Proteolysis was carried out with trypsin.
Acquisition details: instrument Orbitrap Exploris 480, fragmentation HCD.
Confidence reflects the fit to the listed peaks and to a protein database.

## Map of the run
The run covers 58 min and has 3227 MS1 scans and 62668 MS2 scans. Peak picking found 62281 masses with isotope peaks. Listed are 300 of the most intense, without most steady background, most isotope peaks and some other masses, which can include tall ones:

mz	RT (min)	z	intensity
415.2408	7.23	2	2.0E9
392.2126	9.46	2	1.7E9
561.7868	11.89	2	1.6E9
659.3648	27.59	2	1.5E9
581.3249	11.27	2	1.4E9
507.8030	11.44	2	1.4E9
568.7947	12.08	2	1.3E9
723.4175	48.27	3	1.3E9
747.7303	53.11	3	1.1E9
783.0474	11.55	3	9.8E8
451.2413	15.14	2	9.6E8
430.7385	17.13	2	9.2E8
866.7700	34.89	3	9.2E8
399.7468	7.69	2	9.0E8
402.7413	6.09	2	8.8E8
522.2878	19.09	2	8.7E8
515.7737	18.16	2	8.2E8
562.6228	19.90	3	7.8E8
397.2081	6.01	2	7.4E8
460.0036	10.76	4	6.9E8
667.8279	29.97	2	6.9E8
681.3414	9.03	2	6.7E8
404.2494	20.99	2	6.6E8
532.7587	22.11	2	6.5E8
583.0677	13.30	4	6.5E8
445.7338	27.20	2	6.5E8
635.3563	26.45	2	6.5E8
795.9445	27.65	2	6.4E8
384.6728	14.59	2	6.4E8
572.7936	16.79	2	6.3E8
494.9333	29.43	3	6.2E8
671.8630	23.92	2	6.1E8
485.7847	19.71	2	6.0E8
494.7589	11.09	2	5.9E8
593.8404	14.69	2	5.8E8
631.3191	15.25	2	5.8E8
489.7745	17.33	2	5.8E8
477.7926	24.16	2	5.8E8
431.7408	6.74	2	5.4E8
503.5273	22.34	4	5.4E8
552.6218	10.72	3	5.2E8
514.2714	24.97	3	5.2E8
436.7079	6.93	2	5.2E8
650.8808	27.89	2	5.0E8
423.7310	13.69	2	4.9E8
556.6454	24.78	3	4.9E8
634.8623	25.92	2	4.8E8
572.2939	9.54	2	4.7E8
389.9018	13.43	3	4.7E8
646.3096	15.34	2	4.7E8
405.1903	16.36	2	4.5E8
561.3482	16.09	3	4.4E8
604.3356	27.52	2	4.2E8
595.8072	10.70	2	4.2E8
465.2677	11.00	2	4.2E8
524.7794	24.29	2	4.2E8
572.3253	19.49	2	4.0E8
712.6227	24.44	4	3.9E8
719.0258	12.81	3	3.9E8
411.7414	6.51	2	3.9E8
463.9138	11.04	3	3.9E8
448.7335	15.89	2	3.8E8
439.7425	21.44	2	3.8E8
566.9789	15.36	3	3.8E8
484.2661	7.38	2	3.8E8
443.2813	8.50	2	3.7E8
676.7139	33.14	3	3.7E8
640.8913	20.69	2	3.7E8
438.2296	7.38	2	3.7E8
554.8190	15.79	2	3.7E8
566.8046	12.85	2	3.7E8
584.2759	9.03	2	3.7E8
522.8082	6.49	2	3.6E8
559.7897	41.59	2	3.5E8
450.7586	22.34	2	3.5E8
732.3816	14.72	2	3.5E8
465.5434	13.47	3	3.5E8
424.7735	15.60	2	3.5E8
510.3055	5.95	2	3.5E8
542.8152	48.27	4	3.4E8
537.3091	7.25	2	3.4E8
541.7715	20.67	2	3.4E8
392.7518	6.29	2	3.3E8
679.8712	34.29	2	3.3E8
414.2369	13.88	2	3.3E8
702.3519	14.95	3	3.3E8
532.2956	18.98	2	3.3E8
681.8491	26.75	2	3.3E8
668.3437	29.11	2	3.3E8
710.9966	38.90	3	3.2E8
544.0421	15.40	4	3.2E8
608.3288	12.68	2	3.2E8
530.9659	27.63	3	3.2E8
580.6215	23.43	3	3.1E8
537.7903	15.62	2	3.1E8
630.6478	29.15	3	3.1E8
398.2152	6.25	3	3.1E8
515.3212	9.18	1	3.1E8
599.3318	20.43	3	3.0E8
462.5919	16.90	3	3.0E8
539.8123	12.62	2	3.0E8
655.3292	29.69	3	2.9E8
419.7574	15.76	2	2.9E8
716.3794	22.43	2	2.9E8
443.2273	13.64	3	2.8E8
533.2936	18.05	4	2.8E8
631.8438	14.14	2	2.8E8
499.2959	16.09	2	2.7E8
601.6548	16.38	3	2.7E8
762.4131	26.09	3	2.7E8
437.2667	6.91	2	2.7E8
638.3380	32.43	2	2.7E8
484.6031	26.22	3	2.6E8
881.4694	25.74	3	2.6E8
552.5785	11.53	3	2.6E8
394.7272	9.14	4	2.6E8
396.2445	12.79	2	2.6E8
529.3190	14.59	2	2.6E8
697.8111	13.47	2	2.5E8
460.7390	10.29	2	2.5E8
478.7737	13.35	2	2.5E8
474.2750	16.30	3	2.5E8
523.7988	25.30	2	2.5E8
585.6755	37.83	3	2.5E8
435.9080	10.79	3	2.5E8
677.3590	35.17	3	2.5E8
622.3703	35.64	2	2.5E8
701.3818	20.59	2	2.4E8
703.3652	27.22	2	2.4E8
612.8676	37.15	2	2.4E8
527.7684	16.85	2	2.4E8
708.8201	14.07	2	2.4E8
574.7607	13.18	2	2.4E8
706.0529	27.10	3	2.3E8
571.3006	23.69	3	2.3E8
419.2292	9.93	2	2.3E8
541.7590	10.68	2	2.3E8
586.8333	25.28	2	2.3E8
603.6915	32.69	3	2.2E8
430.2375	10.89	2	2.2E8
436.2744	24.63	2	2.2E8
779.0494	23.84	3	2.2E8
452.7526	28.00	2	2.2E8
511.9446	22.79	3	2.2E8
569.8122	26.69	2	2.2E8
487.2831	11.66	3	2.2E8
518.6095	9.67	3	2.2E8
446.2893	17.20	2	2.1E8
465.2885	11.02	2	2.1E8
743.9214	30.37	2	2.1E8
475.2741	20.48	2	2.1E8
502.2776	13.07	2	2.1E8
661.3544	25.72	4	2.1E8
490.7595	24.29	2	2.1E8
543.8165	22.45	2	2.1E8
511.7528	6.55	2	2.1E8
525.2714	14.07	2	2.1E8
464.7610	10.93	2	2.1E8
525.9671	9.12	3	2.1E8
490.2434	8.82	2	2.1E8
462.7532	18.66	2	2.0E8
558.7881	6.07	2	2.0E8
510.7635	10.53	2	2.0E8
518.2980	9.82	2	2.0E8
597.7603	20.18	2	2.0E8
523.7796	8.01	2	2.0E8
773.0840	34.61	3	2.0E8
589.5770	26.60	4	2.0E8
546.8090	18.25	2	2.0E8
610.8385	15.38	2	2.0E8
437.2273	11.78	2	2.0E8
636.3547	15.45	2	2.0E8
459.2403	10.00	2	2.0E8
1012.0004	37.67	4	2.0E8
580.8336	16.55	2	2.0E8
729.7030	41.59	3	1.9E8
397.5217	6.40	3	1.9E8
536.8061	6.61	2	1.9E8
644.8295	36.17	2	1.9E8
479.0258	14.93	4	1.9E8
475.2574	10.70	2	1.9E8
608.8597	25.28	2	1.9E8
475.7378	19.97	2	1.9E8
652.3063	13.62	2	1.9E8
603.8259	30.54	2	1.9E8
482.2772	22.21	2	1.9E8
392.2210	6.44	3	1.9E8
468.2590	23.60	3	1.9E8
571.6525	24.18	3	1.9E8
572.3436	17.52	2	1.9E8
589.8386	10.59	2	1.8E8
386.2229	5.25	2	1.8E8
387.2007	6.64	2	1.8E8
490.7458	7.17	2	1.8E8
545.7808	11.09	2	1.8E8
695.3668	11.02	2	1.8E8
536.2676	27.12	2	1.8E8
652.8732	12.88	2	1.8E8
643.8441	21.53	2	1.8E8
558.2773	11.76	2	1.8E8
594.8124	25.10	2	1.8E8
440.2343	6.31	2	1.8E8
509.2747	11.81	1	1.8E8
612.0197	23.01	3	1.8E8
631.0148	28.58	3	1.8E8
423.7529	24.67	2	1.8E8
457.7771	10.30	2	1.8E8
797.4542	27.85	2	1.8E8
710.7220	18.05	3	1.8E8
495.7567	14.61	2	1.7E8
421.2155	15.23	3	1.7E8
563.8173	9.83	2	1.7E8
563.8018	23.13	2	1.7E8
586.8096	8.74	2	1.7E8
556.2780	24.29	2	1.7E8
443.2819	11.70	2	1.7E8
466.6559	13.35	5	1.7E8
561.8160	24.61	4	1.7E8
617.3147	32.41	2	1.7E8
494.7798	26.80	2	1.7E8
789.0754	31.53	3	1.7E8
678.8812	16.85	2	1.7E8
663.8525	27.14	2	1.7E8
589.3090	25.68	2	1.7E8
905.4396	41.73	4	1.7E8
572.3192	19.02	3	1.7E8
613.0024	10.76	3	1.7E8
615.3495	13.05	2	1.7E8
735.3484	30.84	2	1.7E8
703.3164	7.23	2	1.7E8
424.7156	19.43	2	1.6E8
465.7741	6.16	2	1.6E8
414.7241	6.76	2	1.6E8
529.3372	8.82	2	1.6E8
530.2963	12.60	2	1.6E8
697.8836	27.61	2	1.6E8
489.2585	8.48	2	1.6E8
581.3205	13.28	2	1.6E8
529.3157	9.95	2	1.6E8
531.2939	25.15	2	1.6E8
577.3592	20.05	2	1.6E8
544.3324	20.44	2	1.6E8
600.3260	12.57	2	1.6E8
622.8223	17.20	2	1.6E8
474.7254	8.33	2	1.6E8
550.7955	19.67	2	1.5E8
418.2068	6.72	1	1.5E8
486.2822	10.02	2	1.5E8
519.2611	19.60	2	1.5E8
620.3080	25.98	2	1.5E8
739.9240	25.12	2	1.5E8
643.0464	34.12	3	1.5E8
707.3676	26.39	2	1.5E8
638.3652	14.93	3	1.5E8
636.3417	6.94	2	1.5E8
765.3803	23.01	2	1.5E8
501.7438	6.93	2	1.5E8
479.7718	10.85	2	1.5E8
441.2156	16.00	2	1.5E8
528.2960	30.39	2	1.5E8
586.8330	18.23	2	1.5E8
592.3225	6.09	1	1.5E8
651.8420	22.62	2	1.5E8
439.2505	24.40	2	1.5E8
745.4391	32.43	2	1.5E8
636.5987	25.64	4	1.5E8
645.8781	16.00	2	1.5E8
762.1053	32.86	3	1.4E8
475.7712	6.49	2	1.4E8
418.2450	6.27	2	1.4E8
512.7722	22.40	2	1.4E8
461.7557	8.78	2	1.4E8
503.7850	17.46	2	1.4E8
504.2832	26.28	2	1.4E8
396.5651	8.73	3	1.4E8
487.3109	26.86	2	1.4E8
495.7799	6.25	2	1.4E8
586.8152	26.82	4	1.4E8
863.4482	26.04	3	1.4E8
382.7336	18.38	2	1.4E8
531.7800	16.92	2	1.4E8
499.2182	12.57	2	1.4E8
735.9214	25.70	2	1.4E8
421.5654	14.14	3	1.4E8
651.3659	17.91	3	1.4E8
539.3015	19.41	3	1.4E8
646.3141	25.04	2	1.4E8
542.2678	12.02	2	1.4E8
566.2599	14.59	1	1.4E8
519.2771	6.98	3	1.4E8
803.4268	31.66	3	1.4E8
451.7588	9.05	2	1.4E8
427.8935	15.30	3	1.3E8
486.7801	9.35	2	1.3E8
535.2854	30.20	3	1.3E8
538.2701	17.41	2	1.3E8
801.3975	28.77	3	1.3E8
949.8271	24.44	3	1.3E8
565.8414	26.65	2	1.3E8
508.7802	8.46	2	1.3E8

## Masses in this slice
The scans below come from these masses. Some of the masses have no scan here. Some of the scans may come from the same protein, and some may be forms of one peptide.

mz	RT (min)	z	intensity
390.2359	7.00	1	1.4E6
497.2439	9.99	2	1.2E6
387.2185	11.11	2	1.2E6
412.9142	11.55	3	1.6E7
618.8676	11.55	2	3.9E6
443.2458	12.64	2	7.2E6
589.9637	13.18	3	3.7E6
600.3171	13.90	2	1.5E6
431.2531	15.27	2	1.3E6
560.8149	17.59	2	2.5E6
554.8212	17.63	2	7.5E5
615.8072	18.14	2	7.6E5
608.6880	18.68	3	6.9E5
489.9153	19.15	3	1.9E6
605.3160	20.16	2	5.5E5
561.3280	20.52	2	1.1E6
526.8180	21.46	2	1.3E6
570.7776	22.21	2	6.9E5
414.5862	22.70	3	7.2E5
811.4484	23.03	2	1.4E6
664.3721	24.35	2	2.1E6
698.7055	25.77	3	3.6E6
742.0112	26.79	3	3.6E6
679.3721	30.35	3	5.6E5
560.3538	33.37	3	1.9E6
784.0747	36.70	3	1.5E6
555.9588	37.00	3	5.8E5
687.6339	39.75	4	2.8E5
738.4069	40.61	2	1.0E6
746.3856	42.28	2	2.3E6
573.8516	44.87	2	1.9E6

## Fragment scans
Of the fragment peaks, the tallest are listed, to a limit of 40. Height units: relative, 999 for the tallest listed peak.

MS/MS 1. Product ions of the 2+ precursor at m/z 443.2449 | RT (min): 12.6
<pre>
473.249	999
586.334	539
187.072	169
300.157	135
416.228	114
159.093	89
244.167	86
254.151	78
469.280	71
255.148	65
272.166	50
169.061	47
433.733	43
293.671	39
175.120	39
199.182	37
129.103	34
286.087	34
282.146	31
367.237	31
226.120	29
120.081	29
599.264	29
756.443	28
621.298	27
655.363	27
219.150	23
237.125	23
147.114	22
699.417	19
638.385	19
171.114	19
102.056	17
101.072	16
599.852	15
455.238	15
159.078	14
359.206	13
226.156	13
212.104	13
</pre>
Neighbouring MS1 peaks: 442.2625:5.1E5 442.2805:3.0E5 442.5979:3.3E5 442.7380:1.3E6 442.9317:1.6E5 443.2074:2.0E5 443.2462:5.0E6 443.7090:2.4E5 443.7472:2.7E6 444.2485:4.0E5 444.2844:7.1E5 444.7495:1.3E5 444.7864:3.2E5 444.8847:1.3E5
Suggested sequence: EGIIGGSPR
Certainty: secure
Other possibilities: none
Protein: Fis family transcriptional regulator (C3Y92_08745, A0A4P6HQ31, Solidesulfovibrio carbinolicus)
Matched peaks: 102.056 is a1 | 159.078 is a2 | 169.061 is b2-H2O | 171.114 is internal GI | 175.120 is y1 | 187.072 is b2 | 255.148 is y2-NH3 | 272.166 is a3 | 282.146 is b3-H2O | 293.671 is y6++ | 300.157 is b3 | 359.206 is y3 | 416.228 is y4 | 455.238 is y5-H2O | 473.249 is y5 | 586.334 is y6 | 699.417 is y7 | 756.443 is y8

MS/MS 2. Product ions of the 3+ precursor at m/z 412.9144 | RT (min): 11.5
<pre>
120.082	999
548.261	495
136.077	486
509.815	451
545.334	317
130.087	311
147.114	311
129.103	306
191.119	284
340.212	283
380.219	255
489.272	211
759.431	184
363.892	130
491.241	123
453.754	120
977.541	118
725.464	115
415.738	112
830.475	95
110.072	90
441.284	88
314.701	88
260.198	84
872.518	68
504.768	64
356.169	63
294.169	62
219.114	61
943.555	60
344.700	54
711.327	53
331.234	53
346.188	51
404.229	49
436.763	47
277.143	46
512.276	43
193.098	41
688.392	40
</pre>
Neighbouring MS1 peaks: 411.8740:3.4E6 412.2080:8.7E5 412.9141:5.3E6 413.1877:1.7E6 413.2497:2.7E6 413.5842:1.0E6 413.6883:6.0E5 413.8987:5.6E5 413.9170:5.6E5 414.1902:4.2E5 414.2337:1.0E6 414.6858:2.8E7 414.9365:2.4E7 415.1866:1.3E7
Suggested sequence: FAHRPPTVALK
Certainty: secure
Other possibilities: none
Protein: Fis family transcriptional regulator (C3Y92_08745, A0A4P6HQ31, Solidesulfovibrio carbinolicus)
Matched peaks: 110.072 is imm H | 120.082 is imm F | 129.103 is y1-H2O | 130.087 is y1-NH3 | 147.114 is y1 | 191.119 is a2 | 219.114 is b2 | 260.198 is y2 | 294.169 is internal HR | 331.234 is y3 | 340.212 is y9+++ | 363.892 is y10+++ | 441.284 is y8++ | 453.754 is b8++ | 489.272 is b9++ | 509.815 is y9++ | 512.276 is b4 | 545.334 is y10++ | 725.464 is y7 | 977.541 is b9

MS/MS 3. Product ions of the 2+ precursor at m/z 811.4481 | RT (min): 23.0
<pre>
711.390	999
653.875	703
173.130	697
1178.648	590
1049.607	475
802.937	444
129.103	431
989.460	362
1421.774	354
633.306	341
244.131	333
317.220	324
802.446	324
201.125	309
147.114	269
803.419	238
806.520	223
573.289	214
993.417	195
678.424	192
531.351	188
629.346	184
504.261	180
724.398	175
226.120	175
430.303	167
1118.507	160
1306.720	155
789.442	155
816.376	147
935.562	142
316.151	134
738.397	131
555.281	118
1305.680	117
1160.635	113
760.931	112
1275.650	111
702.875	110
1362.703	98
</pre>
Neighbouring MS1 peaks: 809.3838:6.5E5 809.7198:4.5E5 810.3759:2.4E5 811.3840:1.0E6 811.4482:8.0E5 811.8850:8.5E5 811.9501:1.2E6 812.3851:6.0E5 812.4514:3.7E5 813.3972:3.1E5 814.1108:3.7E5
Suggested sequence: TMM(+15.99)LATGAARATIGIK
Certainty: uncertain
Other possibilities: TM(+15.99)MLATGAARATIGIK - outside chance
The fragments leave the site open.
Protein: Electron transport complex protein RnfC (GFC01_13785, A0A6N7IV37, Desulfofundulus thermobenzoicus), if the peptide is right
Matched peaks (best match): 129.103 is y1-H2O | 147.114 is y1 | 317.220 is y3 | 430.303 is y4 | 531.351 is y5 | 738.397 is b15++ | 760.931 is y15++ | 802.446 is p-H2O++ | 802.937 is p-NH3++ | 1305.680 is b13 | 1362.703 is b14
Further peaks fit a co-eluting peptide: RIMLDNMDEPTMR/2 at m/z 811.38, with 504.261 is y4 | 629.346 is b5 | 633.306 is y5 | 989.460 is b8 | 993.417 is y8 | 1118.507 is b9

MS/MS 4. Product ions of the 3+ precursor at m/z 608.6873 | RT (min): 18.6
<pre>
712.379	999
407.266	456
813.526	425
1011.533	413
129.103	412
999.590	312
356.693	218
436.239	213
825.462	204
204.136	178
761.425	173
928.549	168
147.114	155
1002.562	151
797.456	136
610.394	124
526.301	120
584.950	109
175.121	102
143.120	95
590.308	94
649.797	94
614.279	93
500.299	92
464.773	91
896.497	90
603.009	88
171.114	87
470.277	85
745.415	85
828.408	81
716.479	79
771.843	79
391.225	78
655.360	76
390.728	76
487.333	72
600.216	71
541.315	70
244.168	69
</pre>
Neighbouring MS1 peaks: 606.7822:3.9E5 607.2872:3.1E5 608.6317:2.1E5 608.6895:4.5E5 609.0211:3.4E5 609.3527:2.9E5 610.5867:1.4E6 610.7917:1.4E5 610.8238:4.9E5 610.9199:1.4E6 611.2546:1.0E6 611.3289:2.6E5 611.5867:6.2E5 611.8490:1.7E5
Suggested sequence: RLAEANGIADPTKIAVGK
Certainty: secure
Other possibilities: none
Protein: LysM domain-containing protein (C3Y92_01090, A0A4P6HG40, Solidesulfovibrio carbinolicus)
Matched peaks: 129.103 is y1-H2O | 143.120 is internal GI-CO | 147.114 is y1 | 171.114 is internal GI | 204.136 is y2 | 244.168 is y5++ | 356.693 is b7++ | 407.266 is y8++ | 464.773 is y9++ | 470.277 is b4 | 487.333 is y5 | 500.299 is y10++ | 541.315 is b5 | 603.009 is p-NH3+++ | 610.394 is internal PTKIAV | 655.360 is b6 | 712.379 is b7 | 716.479 is y7 | 761.425 is b15++ | 813.526 is y8 | 825.462 is b8 | 896.497 is b9 | 928.549 is y9 | 999.590 is y10 | 1011.533 is b10

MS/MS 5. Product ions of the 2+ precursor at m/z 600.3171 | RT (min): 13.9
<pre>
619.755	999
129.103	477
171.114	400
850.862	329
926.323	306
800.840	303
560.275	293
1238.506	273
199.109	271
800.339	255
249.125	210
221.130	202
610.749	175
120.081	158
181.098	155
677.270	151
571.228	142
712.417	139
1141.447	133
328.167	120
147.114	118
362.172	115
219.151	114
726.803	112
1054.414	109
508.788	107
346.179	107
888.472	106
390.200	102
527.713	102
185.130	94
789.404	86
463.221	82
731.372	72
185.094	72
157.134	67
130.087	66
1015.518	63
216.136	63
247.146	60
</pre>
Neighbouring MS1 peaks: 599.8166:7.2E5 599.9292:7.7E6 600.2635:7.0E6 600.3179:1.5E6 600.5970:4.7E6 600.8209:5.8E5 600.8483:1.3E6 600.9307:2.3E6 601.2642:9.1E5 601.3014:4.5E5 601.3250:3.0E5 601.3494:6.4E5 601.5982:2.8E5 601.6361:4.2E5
Suggested sequence: LAEANGIADPTK
Certainty: uncertain
Other possibilities: none
Protein: LysM domain-containing protein (C3Y92_01090, A0A4P6HG40, Solidesulfovibrio carbinolicus), if the peptide is right
Matched peaks: 129.103 is y1-H2O | 130.087 is y1-NH3 | 147.114 is y1 | 157.134 is a2 | 185.130 is b2 | 1015.518 is y10

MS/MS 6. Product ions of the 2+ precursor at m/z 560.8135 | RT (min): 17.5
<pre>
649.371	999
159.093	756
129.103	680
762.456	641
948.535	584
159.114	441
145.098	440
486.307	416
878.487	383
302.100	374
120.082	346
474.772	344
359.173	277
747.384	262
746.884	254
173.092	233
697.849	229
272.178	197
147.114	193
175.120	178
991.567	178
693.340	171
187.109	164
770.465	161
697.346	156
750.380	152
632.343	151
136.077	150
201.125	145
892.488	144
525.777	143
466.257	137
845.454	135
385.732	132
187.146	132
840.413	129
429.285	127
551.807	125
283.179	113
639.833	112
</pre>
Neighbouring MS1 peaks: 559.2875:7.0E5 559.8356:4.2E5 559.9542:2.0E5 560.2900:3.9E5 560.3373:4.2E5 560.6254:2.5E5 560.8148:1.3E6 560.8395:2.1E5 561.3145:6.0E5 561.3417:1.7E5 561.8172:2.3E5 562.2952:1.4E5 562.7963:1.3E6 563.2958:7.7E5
Suggested sequence: TAWLYGPGKK
Certainty: secure
Other possibilities: none
Protein: dTDP-4-dehydrorhamnose reductase (rfbD, A0A4P6HS07, Solidesulfovibrio carbinolicus)
Matched peaks: 129.103 is y1-H2O | 136.077 is imm Y | 145.098 is a2 | 147.114 is y1 | 159.093 is imm W | 173.092 is b2 | 283.179 is internal PGK | 359.173 is b3 | 429.285 is y4 | 466.257 is y8-NH3++ | 474.772 is y8++ | 486.307 is y5 | 551.807 is p-H2O++ | 632.343 is y6-NH3 | 649.371 is y6 | 762.456 is y7 | 948.535 is y8

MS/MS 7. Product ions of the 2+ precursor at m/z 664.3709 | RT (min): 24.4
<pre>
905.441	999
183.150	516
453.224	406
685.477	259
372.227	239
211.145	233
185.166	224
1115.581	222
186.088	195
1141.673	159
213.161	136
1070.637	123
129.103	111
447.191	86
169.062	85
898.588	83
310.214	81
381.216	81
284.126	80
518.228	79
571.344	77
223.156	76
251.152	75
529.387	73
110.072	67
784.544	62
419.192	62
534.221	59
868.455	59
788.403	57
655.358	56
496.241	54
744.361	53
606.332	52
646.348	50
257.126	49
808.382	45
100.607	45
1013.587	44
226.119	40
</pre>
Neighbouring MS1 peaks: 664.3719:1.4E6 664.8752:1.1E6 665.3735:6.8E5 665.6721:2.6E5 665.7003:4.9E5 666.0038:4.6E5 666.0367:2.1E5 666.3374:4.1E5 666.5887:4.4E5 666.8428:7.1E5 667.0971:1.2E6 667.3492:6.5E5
Suggested sequence: VLPIPSDAYPQK
Certainty: secure
Other possibilities: none
Protein: dTDP-4-dehydrorhamnose reductase (rfbD, A0A4P6HS07, Solidesulfovibrio carbinolicus)
Matched peaks: 129.103 is y1-H2O | 183.150 is internal LP-CO | 185.166 is a2 | 211.145 is internal LP | 213.161 is b2 | 226.119 is internal PQ | 310.214 is b3 | 372.227 is y3 | 447.191 is internal DAYP | 453.224 is y8++ | 534.221 is internal PSDAY | 606.332 is y5 | 808.382 is y7 | 905.441 is y8 | 1115.581 is y10

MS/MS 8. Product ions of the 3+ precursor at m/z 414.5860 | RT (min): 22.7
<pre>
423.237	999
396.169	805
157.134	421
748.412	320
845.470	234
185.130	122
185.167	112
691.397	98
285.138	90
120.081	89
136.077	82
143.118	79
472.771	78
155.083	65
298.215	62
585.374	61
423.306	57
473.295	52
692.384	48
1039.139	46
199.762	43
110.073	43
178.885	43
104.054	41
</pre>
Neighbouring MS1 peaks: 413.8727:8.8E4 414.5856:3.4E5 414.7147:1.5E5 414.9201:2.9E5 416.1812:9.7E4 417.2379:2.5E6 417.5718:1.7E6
Suggested sequence: ALLVPGGFSRPK
Certainty: probable
Other possibilities: none
Protein: Biotin--protein ligase (C3Y92_00630, A0A4V0YQC5, Solidesulfovibrio carbinolicus)
Matched peaks: 120.081 is imm F | 155.083 is internal PG | 157.134 is a2 | 185.130 is b2 | 298.215 is b3 | 423.237 is y8++ | 472.771 is y9++ | 691.397 is y6 | 748.412 is y7 | 845.470 is y8

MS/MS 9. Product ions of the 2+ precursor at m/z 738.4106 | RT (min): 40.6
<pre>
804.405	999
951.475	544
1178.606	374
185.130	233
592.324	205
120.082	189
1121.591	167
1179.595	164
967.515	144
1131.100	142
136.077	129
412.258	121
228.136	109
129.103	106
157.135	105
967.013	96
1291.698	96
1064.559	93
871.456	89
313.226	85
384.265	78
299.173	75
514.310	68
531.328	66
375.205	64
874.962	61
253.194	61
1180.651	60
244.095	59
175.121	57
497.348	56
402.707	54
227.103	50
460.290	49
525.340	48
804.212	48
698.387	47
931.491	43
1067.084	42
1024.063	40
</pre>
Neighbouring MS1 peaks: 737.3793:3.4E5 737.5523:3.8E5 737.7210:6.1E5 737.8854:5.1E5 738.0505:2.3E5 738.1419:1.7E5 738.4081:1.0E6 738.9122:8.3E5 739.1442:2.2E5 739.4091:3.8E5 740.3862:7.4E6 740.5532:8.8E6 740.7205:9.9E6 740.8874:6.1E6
Suggested sequence: LALGGLFPDAFQAR
Certainty: secure
Other possibilities: none
Protein: Glycosyl transferase family 1 (C3Y92_20020, A0A4P6HVM2, Solidesulfovibrio carbinolicus)
Matched peaks: 120.082 is imm F | 157.135 is a2 | 175.121 is y1 | 185.130 is b2 | 228.136 is internal LGG | 299.173 is internal ALGG | 375.205 is internal GGLF | 384.265 is a5 | 402.707 is y7++ | 412.258 is b5 | 497.348 is a6 | 525.340 is b6 | 592.324 is y5 | 804.405 is y7 | 951.475 is y8 | 1064.559 is y9 | 1121.591 is y10 | 1178.606 is y11 | 1291.698 is y12

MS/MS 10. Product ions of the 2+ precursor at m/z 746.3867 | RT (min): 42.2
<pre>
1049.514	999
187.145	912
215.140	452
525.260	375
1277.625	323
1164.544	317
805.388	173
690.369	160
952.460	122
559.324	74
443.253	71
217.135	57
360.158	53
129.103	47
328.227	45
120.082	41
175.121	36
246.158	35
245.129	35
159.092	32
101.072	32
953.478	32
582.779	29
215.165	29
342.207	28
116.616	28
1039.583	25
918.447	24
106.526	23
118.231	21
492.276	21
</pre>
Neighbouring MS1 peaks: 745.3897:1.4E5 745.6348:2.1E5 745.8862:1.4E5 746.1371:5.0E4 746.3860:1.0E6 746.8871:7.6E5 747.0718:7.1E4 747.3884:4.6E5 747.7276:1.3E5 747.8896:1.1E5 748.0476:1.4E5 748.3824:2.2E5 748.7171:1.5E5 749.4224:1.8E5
Suggested sequence: TILDPFDMEALAR
Certainty: secure
Other possibilities: none
Protein: dTDP-4-dehydrorhamnose reductase (rfbD, A0A4P6HS07, Solidesulfovibrio carbinolicus)
Matched peaks: 120.082 is imm F | 175.121 is y1 | 187.145 is a2 | 215.140 is b2 | 217.135 is internal PF-CO | 245.129 is internal PF | 246.158 is y2 | 328.227 is b3 | 342.207 is internal ILD | 360.158 is internal DPF | 443.253 is b4 | 525.260 is y9++ | 559.324 is y5 | 582.779 is y10++ | 690.369 is y6 | 805.388 is y7 | 952.460 is y8 | 1049.514 is y9 | 1164.544 is y10 | 1277.625 is y11

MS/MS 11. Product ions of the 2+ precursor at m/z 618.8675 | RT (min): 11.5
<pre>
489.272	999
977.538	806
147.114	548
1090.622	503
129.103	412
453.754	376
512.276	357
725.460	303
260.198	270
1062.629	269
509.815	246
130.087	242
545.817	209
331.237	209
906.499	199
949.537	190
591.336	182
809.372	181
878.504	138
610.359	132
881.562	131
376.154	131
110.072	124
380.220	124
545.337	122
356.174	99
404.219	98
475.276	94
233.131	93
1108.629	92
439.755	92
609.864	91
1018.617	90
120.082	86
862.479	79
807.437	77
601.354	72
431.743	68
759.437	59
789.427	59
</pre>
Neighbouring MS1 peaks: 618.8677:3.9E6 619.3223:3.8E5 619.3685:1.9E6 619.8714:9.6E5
Same neutral mass as scan 2, in a different charge state and at about the same time. The peaks in common include that scan's b9, b9++, y1, y2, y3, y7, y9++ and y10++.
Suggested sequence: FAHRPPTVALK
Certainty: secure
Other possibilities: none
Protein: Fis family transcriptional regulator (C3Y92_08745, A0A4P6HQ31, Solidesulfovibrio carbinolicus)
Matched peaks: 110.072 is imm H | 120.082 is imm F | 129.103 is y1-H2O | 130.087 is y1-NH3 | 147.114 is y1 | 260.198 is y2 | 331.237 is y3 | 356.174 is b3 | 404.219 is b7++ | 453.754 is b8++ | 489.272 is b9++ | 509.815 is y9++ | 512.276 is b4 | 545.337 is y10++ | 545.817 is b10++ | 609.864 is p-H2O++ | 610.359 is p-NH3++ | 725.460 is y7 | 789.427 is b7-H2O | 807.437 is b7 | 878.504 is a8 | 881.562 is y8 | 906.499 is b8 | 949.537 is a9 | 977.538 is b9 | 1018.617 is y9 | 1062.629 is a10 | 1090.622 is b10

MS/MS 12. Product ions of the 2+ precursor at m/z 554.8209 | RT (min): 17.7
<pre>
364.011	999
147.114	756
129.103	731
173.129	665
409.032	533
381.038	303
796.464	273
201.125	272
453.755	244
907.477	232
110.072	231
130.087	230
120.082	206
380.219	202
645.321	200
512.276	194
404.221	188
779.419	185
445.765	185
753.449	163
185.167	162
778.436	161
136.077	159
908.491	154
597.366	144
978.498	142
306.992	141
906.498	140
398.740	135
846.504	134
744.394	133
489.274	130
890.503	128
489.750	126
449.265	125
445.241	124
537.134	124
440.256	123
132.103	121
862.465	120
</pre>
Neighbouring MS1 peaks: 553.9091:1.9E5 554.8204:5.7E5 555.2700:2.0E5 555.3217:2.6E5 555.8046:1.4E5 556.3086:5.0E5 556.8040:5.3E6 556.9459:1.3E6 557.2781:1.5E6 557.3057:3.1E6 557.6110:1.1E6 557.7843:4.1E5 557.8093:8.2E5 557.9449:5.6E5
Relative to scan 11, this peptide measures about 128.09 Da lighter. Shared peaks include scan 11's b4, b7++, b8, b8++ and b9++. Moved by the same mass, divided by the ion's charge: scan 11's y2 to 132.103 (y1 here), y7 to 597.366 (y6 here), y9++ to 445.765 (y8++ here).
Suggested sequence: FAHRPPTVAL
Certainty: secure
Other possibilities: none
Protein: Fis family transcriptional regulator (C3Y92_08745, A0A4P6HQ31, Solidesulfovibrio carbinolicus)
Matched peaks: 110.072 is imm H | 120.082 is imm F | 132.103 is y1 | 404.221 is b7++ | 445.241 is b8-NH3++ | 445.765 is y8++ | 453.755 is b8++ | 489.274 is b9++ | 512.276 is b4 | 597.366 is y6 | 753.449 is y7 | 906.498 is b8

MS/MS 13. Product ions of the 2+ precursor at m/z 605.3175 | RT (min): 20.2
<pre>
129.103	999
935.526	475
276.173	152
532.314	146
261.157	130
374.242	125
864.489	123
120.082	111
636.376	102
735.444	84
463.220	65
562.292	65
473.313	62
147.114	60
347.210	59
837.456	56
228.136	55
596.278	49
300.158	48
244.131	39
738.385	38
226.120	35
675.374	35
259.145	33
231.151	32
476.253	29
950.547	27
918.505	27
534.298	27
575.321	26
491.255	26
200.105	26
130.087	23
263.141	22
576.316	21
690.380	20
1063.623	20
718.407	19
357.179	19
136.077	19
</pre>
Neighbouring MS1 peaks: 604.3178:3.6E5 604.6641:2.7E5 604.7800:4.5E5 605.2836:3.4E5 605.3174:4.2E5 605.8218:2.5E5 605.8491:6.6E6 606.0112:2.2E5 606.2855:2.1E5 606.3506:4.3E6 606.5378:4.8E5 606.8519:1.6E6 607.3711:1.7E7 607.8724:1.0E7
Suggested sequence: AQYEPTLYPK
Certainty: outside chance
Other possibilities: KRYEEEINK via the M+1 peak - outside chance
Another sequence also explains some of the peaks.
Protein: Fis family transcriptional regulator (C3Y92_08745, A0A4P6HQ31, Solidesulfovibrio carbinolicus), if the peptide is right
Matched peaks (best match): 129.103 is y1-H2O | 130.087 is y1-NH3 | 136.077 is imm Y | 147.114 is y1 | 200.105 is b2 | 718.407 is y6
Further peaks fit a co-eluting peptide: FKAEVYVLNK/2 at m/z 605.85, with 261.157 is y2 | 276.173 is b2 | 347.210 is b3 | 374.242 is y3 | 476.253 is b4 | 575.321 is b5 | 636.376 is y5 | 735.444 is y6 | 738.385 is b6 | 837.456 is b7 | 935.526 is y8

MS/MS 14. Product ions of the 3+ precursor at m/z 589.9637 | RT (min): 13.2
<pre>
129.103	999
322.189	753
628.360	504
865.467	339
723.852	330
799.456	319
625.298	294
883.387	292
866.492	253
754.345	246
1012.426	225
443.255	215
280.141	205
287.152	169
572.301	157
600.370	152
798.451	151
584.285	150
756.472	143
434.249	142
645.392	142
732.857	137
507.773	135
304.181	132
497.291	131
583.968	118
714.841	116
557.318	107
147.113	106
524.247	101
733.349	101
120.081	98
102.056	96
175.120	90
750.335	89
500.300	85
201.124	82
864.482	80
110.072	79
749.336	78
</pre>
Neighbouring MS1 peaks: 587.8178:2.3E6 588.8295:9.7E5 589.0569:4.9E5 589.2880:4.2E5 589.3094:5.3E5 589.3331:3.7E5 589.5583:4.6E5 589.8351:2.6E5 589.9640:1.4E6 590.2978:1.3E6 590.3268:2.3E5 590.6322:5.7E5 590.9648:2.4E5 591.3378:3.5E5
Suggested sequence: FRPVGAKEEETSDFR
Certainty: secure
Other possibilities: none
Protein: Fis family transcriptional regulator (C3Y92_08745, A0A4P6HQ31, Solidesulfovibrio carbinolicus)
Matched peaks: 102.056 is imm E | 120.081 is imm F | 175.120 is y1 | 287.152 is b2-NH3 | 304.181 is b2 | 322.189 is y2 | 434.249 is b8-H2O++ | 443.255 is b8++ | 500.300 is b4 | 507.773 is b9++ | 524.247 is y4 | 557.318 is b5 | 572.301 is b10++ | 583.968 is p-H2O+++ | 584.285 is p-NH3+++ | 600.370 is a6 | 625.298 is y5 | 628.360 is b6 | 714.841 is b13-H2O++ | 723.852 is b13++ | 732.857 is y13++ | 754.345 is y6 | 883.387 is y7 | 1012.426 is y8

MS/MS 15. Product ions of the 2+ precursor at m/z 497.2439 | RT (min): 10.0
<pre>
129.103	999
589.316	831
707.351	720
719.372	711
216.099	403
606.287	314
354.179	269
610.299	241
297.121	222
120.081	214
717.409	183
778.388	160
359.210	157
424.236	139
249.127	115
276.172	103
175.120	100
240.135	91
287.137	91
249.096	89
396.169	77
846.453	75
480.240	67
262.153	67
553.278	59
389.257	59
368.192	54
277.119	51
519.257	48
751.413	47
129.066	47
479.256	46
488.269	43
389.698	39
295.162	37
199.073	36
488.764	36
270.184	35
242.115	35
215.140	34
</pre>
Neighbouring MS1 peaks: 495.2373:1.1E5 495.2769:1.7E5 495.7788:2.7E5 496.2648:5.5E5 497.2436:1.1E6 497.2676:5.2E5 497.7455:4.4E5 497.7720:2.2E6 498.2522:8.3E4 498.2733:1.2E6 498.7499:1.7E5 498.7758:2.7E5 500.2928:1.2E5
Suggested sequence: TNAPGGFSSR
Certainty: secure
Other possibilities: none
Protein: LysM domain-containing protein (C3Y92_01090, A0A4P6HG40, Solidesulfovibrio carbinolicus)
Matched peaks: 120.081 is imm F | 175.120 is y1 | 199.073 is b2-NH3 | 216.099 is b2 | 262.153 is y2 | 287.137 is b3 | 354.179 is y7++ | 389.698 is y8++ | 553.278 is y5 | 610.299 is y6 | 707.351 is y7 | 778.388 is y8

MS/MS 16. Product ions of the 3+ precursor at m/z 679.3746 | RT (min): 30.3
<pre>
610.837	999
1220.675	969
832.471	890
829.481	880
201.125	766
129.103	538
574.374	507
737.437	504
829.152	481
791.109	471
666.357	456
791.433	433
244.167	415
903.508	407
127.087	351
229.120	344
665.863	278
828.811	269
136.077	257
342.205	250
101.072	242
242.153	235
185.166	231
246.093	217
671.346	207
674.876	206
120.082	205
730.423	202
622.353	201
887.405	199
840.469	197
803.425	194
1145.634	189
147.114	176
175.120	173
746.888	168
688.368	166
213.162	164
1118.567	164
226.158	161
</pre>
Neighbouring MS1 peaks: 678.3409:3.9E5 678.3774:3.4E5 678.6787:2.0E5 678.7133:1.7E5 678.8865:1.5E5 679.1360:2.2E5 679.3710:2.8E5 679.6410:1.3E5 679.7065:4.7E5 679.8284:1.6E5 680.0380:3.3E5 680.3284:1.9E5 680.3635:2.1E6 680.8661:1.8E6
Suggested sequence: GPGSYIIQPGDTLYSIAKR
Certainty: probable
Other possibilities: none
Protein: LysM domain-containing protein (C3Y92_01090, A0A4P6HG40, Solidesulfovibrio carbinolicus)
Matched peaks: 101.072 is imm Q | 127.087 is a2 | 136.077 is imm Y | 175.120 is y1 | 244.167 is y4++ | 574.374 is y5 | 610.837 is y11++ | 665.863 is y12-H2O++ | 666.357 is y12-NH3++ | 674.876 is y12++ | 688.368 is b7 | 737.437 is y6 | 1220.675 is y11

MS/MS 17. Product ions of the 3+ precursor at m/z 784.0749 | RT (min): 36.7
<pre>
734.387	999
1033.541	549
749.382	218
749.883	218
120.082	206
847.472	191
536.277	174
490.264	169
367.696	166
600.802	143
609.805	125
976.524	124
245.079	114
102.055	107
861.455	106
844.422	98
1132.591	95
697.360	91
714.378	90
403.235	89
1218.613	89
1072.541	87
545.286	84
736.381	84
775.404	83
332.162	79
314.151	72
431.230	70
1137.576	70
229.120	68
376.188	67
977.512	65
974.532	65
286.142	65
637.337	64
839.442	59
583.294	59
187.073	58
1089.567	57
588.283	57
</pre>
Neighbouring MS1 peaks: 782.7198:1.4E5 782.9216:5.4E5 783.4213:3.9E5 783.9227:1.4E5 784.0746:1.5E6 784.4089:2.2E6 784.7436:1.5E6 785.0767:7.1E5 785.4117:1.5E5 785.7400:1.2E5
Suggested sequence: QADKGTLFLDEVGELPFSQQK
Certainty: secure
Other possibilities: none
Protein: Fis family transcriptional regulator (C3Y92_08745, A0A4P6HQ31, Solidesulfovibrio carbinolicus)
Matched peaks: 102.055 is imm E | 120.082 is imm F | 187.073 is internal AD | 229.120 is internal LD | 245.079 is internal DE | 286.142 is internal EVG | 314.151 is internal PFS-H2O | 332.162 is internal PFS | 367.696 is y6++ | 376.188 is internal FLD | 403.235 is y3 | 431.230 is b8++ | 490.264 is y4 | 536.277 is b10-H2O++ | 545.286 is b10++ | 583.294 is b6-H2O | 588.283 is internal PFSQQ | 600.802 is b11-H2O++ | 609.805 is b11++ | 637.337 is y5 | 697.360 is b7-NH3 | 714.378 is b7 | 734.387 is y6 | 736.381 is y13-H2O++ | 844.422 is b8-NH3 | 847.472 is y7 | 861.455 is b8 | 974.532 is b9 | 976.524 is y8 | 1033.541 is y9 | 1072.541 is b10-NH3 | 1089.567 is b10 | 1132.591 is y10 | 1218.613 is b11

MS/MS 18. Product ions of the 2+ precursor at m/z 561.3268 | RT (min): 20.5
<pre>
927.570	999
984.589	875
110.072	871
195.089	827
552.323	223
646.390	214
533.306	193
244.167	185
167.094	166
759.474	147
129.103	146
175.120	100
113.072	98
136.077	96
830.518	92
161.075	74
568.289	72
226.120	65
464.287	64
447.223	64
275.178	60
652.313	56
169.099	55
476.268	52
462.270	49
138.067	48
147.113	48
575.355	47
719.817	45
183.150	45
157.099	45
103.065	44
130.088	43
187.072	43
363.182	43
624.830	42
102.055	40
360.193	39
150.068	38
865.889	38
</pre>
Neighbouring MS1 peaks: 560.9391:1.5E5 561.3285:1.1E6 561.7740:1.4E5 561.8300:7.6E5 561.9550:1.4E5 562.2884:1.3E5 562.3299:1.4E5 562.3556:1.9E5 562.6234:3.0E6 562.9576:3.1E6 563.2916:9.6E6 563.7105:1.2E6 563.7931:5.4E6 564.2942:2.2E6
Suggested sequence: HGPALLSLSAR
Certainty: secure
Other possibilities: none
Protein: diguanylate cyclase (C3Y92_11820, A0A4P6HVF9, Solidesulfovibrio carbinolicus)
Matched peaks: 110.072 is imm H | 167.094 is a2 | 169.099 is internal PA | 175.120 is y1 | 195.089 is b2 | 226.120 is internal GPA | 363.182 is b4 | 464.287 is y9++ | 476.268 is b5 | 533.306 is y5 | 552.323 is p-H2O++ | 646.390 is y6 | 759.474 is y7 | 830.518 is y8 | 927.570 is y9 | 984.589 is y10

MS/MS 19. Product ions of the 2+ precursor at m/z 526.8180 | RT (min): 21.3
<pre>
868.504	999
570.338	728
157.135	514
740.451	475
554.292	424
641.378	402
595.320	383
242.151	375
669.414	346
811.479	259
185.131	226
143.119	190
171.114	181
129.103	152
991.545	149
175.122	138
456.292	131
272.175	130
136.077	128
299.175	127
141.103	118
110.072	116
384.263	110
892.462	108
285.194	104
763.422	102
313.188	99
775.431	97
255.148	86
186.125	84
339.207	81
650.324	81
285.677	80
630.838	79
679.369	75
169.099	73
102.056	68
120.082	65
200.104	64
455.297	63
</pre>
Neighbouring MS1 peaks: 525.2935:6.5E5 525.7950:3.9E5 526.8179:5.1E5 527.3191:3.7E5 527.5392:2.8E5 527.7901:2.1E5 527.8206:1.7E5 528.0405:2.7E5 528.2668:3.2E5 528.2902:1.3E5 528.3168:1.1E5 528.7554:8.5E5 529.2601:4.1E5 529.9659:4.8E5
Suggested sequence: ALGAAVNALPR
Certainty: secure
Other possibilities: none
Protein: diguanylate cyclase (C3Y92_11820, A0A4P6HVF9, Solidesulfovibrio carbinolicus)
Matched peaks: 143.119 is internal LG-CO | 157.135 is a2 | 171.114 is internal LG | 175.122 is y1 | 185.131 is b2 | 200.104 is internal GAA | 242.151 is b3 | 255.148 is y2-NH3 | 272.175 is y2 | 285.194 is a4 | 285.677 is y5++ | 299.175 is internal NAL | 313.188 is b4 | 456.292 is y4 | 570.338 is y5 | 669.414 is y6 | 740.451 is y7 | 811.479 is y8 | 868.504 is y9

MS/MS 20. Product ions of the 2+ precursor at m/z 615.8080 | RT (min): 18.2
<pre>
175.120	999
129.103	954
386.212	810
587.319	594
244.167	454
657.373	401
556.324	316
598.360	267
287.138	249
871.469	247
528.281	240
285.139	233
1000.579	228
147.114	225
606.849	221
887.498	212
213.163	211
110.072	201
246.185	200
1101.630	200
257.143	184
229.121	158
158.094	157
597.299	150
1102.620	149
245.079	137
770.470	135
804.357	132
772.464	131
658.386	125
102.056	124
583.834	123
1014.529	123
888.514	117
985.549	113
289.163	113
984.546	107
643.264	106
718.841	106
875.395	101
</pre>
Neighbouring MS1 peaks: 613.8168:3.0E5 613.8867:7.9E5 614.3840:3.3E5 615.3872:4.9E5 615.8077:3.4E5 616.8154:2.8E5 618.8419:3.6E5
Suggested sequence: ESDELTGIPNR
Certainty: probable
Other possibilities: none
Protein: diguanylate cyclase (C3Y92_11820, A0A4P6HVF9, Solidesulfovibrio carbinolicus)
Matched peaks: 102.056 is a1 | 158.094 is y1-NH3 | 175.120 is y1 | 289.163 is y2 | 556.324 is y5 | 657.373 is y6 | 1014.529 is y9

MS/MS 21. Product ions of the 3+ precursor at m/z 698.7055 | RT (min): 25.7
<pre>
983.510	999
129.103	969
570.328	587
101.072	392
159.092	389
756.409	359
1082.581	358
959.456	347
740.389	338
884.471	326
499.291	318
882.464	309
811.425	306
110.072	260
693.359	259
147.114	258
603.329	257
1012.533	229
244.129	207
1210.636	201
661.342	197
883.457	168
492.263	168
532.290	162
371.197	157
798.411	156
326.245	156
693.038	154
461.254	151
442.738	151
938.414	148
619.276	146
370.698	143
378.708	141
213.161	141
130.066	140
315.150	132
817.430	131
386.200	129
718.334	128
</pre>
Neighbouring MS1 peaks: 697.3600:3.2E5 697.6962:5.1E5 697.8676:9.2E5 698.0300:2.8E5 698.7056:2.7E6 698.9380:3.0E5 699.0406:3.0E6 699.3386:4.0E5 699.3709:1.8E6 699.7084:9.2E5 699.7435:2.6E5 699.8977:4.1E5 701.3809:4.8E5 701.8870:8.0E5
Suggested sequence: KDAALAWQQVTAAHAAWQK
Certainty: secure
Other possibilities: none
Protein: LysM domain-containing protein (C3Y92_01090, A0A4P6HG40, Solidesulfovibrio carbinolicus)
Matched peaks: 101.072 is imm Q | 110.072 is imm H | 129.103 is y1-H2O | 147.114 is y1 | 159.092 is imm W | 244.129 is b2 | 370.698 is y6++ | 371.197 is internal DAAL | 378.708 is b7++ | 442.738 is b8++ | 461.254 is y3 | 492.263 is y9++ | 499.291 is b5 | 532.290 is y4 | 570.328 is b6 | 603.329 is y5 | 661.342 is y12-NH3++ | 740.389 is y6 | 756.409 is b7 | 798.411 is y14++ | 811.425 is y7 | 817.430 is b16++ | 882.464 is y8 | 884.471 is b8 | 983.510 is y9 | 1012.533 is b9 | 1082.581 is y10 | 1210.636 is y11

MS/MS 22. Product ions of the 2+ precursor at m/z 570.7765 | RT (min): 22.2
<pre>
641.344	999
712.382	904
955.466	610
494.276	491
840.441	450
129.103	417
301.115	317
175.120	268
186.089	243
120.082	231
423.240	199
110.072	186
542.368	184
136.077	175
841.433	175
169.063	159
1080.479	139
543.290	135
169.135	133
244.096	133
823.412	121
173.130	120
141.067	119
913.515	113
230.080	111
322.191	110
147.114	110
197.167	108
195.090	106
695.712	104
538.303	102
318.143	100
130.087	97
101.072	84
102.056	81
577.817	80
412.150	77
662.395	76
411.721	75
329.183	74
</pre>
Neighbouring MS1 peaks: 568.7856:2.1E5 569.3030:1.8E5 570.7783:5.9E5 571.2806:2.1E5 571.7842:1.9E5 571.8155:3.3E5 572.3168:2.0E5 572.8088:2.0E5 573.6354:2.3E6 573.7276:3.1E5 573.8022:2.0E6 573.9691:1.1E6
Suggested sequence: ANDQAFATFR
Certainty: secure
Other possibilities: none
Protein: diguanylate cyclase (C3Y92_11820, A0A4P6HVF9, Solidesulfovibrio carbinolicus)
Matched peaks: 101.072 is imm Q | 120.082 is imm F | 169.063 is b2-NH3 | 175.120 is y1 | 186.089 is b2 | 230.080 is internal ND | 244.096 is internal DQ | 301.115 is b3 | 322.191 is y2 | 411.721 is y7-H2O++ | 412.150 is b4-NH3 | 423.240 is y3 | 494.276 is y4 | 641.344 is y5 | 712.382 is y6 | 823.412 is y7-NH3 | 840.441 is y7 | 955.466 is y8

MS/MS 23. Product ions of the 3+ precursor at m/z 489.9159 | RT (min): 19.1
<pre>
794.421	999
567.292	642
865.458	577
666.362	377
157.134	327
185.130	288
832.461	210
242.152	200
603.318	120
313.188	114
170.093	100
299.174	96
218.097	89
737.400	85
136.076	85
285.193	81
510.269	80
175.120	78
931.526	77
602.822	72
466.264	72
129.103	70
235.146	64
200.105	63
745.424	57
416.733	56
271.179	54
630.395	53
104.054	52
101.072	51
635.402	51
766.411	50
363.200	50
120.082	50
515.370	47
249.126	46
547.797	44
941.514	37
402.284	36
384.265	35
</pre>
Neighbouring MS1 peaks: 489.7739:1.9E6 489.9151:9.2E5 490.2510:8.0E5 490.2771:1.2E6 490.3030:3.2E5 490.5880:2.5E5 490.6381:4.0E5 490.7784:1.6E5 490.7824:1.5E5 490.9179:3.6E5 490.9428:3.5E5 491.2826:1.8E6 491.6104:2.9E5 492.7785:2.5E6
Suggested sequence: NMQYVSDDLVRK
Certainty: secure
Other possibilities: none
Protein: LysM domain-containing protein (C3Y92_01090, A0A4P6HG40, Solidesulfovibrio carbinolicus)
Matched peaks: 101.072 is imm Q | 104.054 is imm M | 129.103 is y1-H2O | 136.076 is imm Y | 218.097 is a2 | 402.284 is y3 | 416.733 is y7++ | 466.264 is y8++ | 515.370 is y4 | 547.797 is y9++ | 602.822 is y10-H2O++ | 603.318 is y10-NH3++ | 630.395 is y5 | 745.424 is y6 | 832.461 is y7 | 931.526 is y8
Further peaks fit a co-eluting peptide: IAGAVGFSTR/2 at m/z 489.77, with 175.120 is y1 | 185.130 is b2 | 242.152 is b3 | 313.188 is b4 | 363.200 is y3 | 510.269 is y4 | 567.292 is y5 | 666.362 is y6 | 737.400 is y7 | 794.421 is y8 | 865.458 is y9

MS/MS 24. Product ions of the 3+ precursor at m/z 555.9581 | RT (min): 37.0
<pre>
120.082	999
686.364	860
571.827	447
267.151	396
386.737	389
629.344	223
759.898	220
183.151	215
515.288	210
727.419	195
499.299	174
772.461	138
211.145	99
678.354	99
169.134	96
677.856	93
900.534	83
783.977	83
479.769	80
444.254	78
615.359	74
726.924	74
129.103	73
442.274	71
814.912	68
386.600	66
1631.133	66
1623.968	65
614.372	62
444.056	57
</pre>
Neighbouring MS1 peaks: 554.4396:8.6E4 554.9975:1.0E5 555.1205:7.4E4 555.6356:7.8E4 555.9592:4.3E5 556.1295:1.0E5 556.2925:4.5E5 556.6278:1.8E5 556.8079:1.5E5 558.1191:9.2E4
Suggested sequence: FFNDIAADWAALRR
Certainty: secure
Other possibilities: none
Protein: ArsR family transcriptional regulator (C3Y92_01410, A0A4P6HGA2, Solidesulfovibrio carbinolicus)
Matched peaks: 120.082 is imm F | 267.151 is a2 | 386.737 is y6++ | 444.254 is y7++ | 479.769 is y8++ | 515.288 is y9++ | 571.827 is y10++ | 629.344 is y11++ | 677.856 is y12-NH3++ | 678.354 is y12-NH3++ isotope | 686.364 is y12++ | 759.898 is y13++ | 772.461 is y6

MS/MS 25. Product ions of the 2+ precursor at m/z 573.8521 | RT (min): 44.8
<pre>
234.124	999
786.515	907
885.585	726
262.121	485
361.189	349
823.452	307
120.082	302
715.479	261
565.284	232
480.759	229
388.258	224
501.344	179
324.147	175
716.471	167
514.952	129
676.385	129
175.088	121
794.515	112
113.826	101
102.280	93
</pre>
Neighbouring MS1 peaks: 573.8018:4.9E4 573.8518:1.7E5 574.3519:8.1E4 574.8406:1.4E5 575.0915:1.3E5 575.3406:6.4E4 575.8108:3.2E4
Suggested sequence: NFVATILGLAK
Certainty: secure
Other possibilities: none
Protein: dTDP-4-dehydrorhamnose reductase (rfbD, A0A4P6HS07, Solidesulfovibrio carbinolicus)
Matched peaks: 120.082 is imm F | 234.124 is a2 | 262.121 is b2 | 361.189 is b3 | 388.258 is y4 | 501.344 is y5 | 715.479 is y7 | 786.515 is y8 | 885.585 is y9

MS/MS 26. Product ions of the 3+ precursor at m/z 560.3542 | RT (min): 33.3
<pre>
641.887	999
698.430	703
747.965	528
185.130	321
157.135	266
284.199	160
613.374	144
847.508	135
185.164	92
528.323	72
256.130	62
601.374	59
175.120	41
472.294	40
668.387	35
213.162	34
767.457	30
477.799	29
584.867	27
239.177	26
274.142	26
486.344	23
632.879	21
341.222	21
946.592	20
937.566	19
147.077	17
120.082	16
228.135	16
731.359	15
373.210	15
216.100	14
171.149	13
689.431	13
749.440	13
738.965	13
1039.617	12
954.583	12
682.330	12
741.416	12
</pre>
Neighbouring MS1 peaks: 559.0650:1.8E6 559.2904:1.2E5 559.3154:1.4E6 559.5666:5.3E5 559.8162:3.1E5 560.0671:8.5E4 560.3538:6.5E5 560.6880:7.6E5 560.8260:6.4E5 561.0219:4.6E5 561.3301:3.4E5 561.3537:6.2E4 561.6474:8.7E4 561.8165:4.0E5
Suggested sequence: AIVLGGLTGLVGRPLSR
Certainty: secure
Other possibilities: none
Protein: dTDP-4-dehydrorhamnose reductase (rfbD, A0A4P6HS07, Solidesulfovibrio carbinolicus)
Matched peaks: 157.135 is a2 | 175.120 is y1 | 185.130 is b2 | 185.164 is internal IV-CO | 213.162 is internal IV | 228.135 is y4-NH3++ | 284.199 is b3 | 341.222 is internal LGGL | 472.294 is y4 | 477.799 is y9++ | 528.323 is y10++ | 584.867 is y11++ | 613.374 is y12++ | 632.879 is y13-H2O++ | 641.887 is y13++ | 668.387 is y6-NH3 | 689.431 is y14-H2O++ | 698.430 is y14++ | 738.965 is y15-H2O++ | 747.965 is y15++ | 767.457 is y7-NH3 | 937.566 is y9-NH3 | 954.583 is y9
Further peaks fit a co-eluting peptide: SSVVFDVLVR/2 at m/z 560.83, with 274.142 is b3 | 373.210 is b4 | 486.344 is y4 | 601.374 is y5 | 847.508 is y7

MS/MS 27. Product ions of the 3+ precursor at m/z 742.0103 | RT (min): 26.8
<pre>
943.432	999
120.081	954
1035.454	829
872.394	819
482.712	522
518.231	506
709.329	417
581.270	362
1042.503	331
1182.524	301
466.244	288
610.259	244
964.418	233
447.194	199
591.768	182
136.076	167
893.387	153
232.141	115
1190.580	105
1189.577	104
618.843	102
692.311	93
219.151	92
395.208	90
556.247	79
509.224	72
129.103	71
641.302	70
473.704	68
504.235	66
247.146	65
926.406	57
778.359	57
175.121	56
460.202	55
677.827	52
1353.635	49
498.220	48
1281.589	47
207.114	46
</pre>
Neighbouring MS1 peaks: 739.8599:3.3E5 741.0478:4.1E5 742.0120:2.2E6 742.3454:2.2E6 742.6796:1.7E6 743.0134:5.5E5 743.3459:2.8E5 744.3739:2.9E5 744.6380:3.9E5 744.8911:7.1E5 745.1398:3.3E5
Suggested sequence: AGQSHEPADAAFVAYQDAYGR
Certainty: secure
Other possibilities: none
Protein: LysM domain-containing protein (C3Y92_01090, A0A4P6HG40, Solidesulfovibrio carbinolicus)
Matched peaks: 120.081 is imm F | 136.076 is imm Y | 175.121 is y1 | 219.151 is internal FV-CO | 232.141 is y2 | 247.146 is internal FV | 395.208 is y3 | 447.194 is b9++ | 466.244 is y4 | 473.704 is b10-H2O++ | 482.712 is b10++ | 509.224 is b11-H2O++ | 518.231 is b11++ | 581.270 is y5 | 591.768 is b12++ | 610.259 is b6 | 641.302 is b13++ | 692.311 is y6-NH3 | 709.329 is y6 | 778.359 is b8 | 872.394 is y7 | 893.387 is b9 | 926.406 is y8-NH3 | 943.432 is y8 | 964.418 is b10 | 1035.454 is b11 | 1042.503 is y9 | 1182.524 is b12 | 1189.577 is y10 | 1190.580 is y10 isotope | 1281.589 is b13

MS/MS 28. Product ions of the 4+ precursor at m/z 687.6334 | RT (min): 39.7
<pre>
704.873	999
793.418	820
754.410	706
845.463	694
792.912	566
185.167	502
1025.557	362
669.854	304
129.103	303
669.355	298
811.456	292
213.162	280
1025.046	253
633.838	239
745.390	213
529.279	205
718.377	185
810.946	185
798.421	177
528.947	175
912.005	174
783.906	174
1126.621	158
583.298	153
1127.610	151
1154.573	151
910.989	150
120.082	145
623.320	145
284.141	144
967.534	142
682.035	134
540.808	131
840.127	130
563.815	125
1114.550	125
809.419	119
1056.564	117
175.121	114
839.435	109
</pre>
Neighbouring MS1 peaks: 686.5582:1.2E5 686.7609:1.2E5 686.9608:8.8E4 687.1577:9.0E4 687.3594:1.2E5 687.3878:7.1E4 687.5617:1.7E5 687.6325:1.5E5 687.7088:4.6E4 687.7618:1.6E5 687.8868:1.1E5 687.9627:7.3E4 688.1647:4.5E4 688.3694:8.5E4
Suggested sequence: LVAATNKDLEALVAAGEFRNDLLFR via the M+1 peak
Certainty: probable
Other possibilities: none
Protein: Fis family transcriptional regulator (C3Y92_08745, A0A4P6HQ31, Solidesulfovibrio carbinolicus)
Matched peaks: 120.082 is imm F | 175.121 is y1 | 185.167 is a2 | 213.162 is b2 | 540.808 is y8++ | 563.815 is b11++ | 633.838 is y10++ | 669.355 is y11++ | 669.854 is y11++ isotope | 704.873 is y12++ | 745.390 is y13-H2O++ | 754.410 is y13++ | 810.946 is y14++ | 845.463 is y23+++ | 910.989 is y16++ | 967.534 is y17++ | 1025.046 is y18++ | 1025.557 is y18++ isotope | 1126.621 is b11

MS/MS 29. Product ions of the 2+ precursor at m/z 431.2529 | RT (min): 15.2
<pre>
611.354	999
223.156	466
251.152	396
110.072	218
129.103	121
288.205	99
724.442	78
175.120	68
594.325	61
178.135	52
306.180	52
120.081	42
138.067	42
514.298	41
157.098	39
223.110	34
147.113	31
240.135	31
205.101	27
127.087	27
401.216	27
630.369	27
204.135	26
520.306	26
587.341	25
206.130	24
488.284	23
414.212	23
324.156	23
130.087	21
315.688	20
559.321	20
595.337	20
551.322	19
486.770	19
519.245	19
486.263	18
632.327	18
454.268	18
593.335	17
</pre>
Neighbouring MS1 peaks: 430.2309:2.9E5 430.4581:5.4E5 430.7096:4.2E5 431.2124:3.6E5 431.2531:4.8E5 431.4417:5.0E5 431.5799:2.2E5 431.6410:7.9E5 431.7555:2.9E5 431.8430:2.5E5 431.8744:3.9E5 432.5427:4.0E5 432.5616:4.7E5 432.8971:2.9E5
Suggested sequence: HLPPEIR
Certainty: secure
Other possibilities: none
Protein: Fis family transcriptional regulator (C3Y92_08745, A0A4P6HQ31, Solidesulfovibrio carbinolicus)
Matched peaks: 110.072 is imm H | 175.120 is y1 | 223.156 is a2 | 251.152 is b2 | 288.205 is y2 | 306.180 is y5++ | 324.156 is internal PPE | 514.298 is y4 | 594.325 is y5-NH3 | 611.354 is y5 | 724.442 is y6

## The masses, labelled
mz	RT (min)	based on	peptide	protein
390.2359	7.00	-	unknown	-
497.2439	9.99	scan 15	TNAPGGFSSR	LysM domain-containing protein (A0A4P6HG40)
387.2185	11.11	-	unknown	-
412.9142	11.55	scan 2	FAHRPPTVALK	Fis family transcriptional regulator (A0A4P6HQ31)
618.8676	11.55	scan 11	FAHRPPTVALK	Fis family transcriptional regulator (A0A4P6HQ31)
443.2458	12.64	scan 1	EGIIGGSPR	Fis family transcriptional regulator (A0A4P6HQ31)
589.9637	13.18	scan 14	FRPVGAKEEETSDFR	Fis family transcriptional regulator (A0A4P6HQ31)
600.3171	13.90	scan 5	LAEANGIADPTK (uncertain)	LysM domain-containing protein (A0A4P6HG40), if the peptide is right
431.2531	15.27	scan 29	HLPPEIR	Fis family transcriptional regulator (A0A4P6HQ31)
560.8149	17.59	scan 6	TAWLYGPGKK	rfbD
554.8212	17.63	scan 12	FAHRPPTVAL	Fis family transcriptional regulator (A0A4P6HQ31)
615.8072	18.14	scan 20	ESDELTGIPNR	diguanylate cyclase (A0A4P6HVF9)
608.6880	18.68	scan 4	RLAEANGIADPTKIAVGK	LysM domain-containing protein (A0A4P6HG40)
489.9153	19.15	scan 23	NMQYVSDDLVRK	LysM domain-containing protein (A0A4P6HG40)
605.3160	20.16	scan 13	AQYEPTLYPK (only a guess)	Fis family transcriptional regulator (A0A4P6HQ31), if the peptide is right
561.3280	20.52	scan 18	HGPALLSLSAR	diguanylate cyclase (A0A4P6HVF9)
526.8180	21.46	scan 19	ALGAAVNALPR	diguanylate cyclase (A0A4P6HVF9)
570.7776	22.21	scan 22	ANDQAFATFR	diguanylate cyclase (A0A4P6HVF9)
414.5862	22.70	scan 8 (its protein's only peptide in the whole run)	ALLVPGGFSRPK	Biotin--protein ligase (A0A4V0YQC5) (rests on one peptide)
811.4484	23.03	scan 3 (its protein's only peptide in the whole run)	TMM(+15.99)LATGAARATIGIK (only a guess)	Electron transport complex protein RnfC (A0A6N7IV37), if the peptide is right (rests on one peptide)
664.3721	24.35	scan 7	VLPIPSDAYPQK	rfbD
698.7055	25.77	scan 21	KDAALAWQQVTAAHAAWQK	LysM domain-containing protein (A0A4P6HG40)
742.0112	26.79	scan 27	AGQSHEPADAAFVAYQDAYGR	LysM domain-containing protein (A0A4P6HG40)
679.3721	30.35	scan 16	GPGSYIIQPGDTLYSIAKR	LysM domain-containing protein (A0A4P6HG40)
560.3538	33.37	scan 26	AIVLGGLTGLVGRPLSR	rfbD
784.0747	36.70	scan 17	QADKGTLFLDEVGELPFSQQK	Fis family transcriptional regulator (A0A4P6HQ31)
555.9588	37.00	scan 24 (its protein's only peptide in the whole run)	FFNDIAADWAALRR	ArsR family transcriptional regulator (A0A4P6HGA2) (rests on one peptide)
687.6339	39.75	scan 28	LVAATNKDLEALVAAGEFRNDLLFR via the M+1 peak	Fis family transcriptional regulator (A0A4P6HQ31)
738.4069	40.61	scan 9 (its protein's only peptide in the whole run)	LALGGLFPDAFQAR	Glycosyl transferase family 1 (A0A4P6HVM2) (rests on one peptide)
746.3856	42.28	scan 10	TILDPFDMEALAR	rfbD
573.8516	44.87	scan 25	NFVATILGLAK	rfbD

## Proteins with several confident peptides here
- Scans 1, 2, 11, 12, 14, 17, 28 and 29: 7 peptides of Fis family transcriptional regulator (C3Y92_08745, A0A4P6HQ31, Solidesulfovibrio carbinolicus). These scans cover residues 124-134, 136-144, 228-248, 259-298 and 379-385 of its 473 residues. Scan 13 may belong here too.
- Scans 4, 15, 16, 21, 23 and 27: 6 peptides of LysM domain-containing protein (C3Y92_01090, A0A4P6HG40, Solidesulfovibrio carbinolicus). These scans cover residues 34-84, 96-105, 193-211 and 218-235 of its 242 residues. Scan 5 may belong here too.
- Scans 6, 7, 10, 25 and 26: 5 peptides of dTDP-4-dehydrorhamnose reductase (rfbD, A0A4P6HS07, Solidesulfovibrio carbinolicus). These scans cover residues 10-26, 41-53, 157-177 and 241-252 of its 293 residues.
- Scans 18, 19, 20 and 22: 4 peptides of diguanylate cyclase (C3Y92_11820, A0A4P6HVF9, Solidesulfovibrio carbinolicus). These scans cover residues 73-82, 137-147, 247-257 and 263-273 of its 400 residues.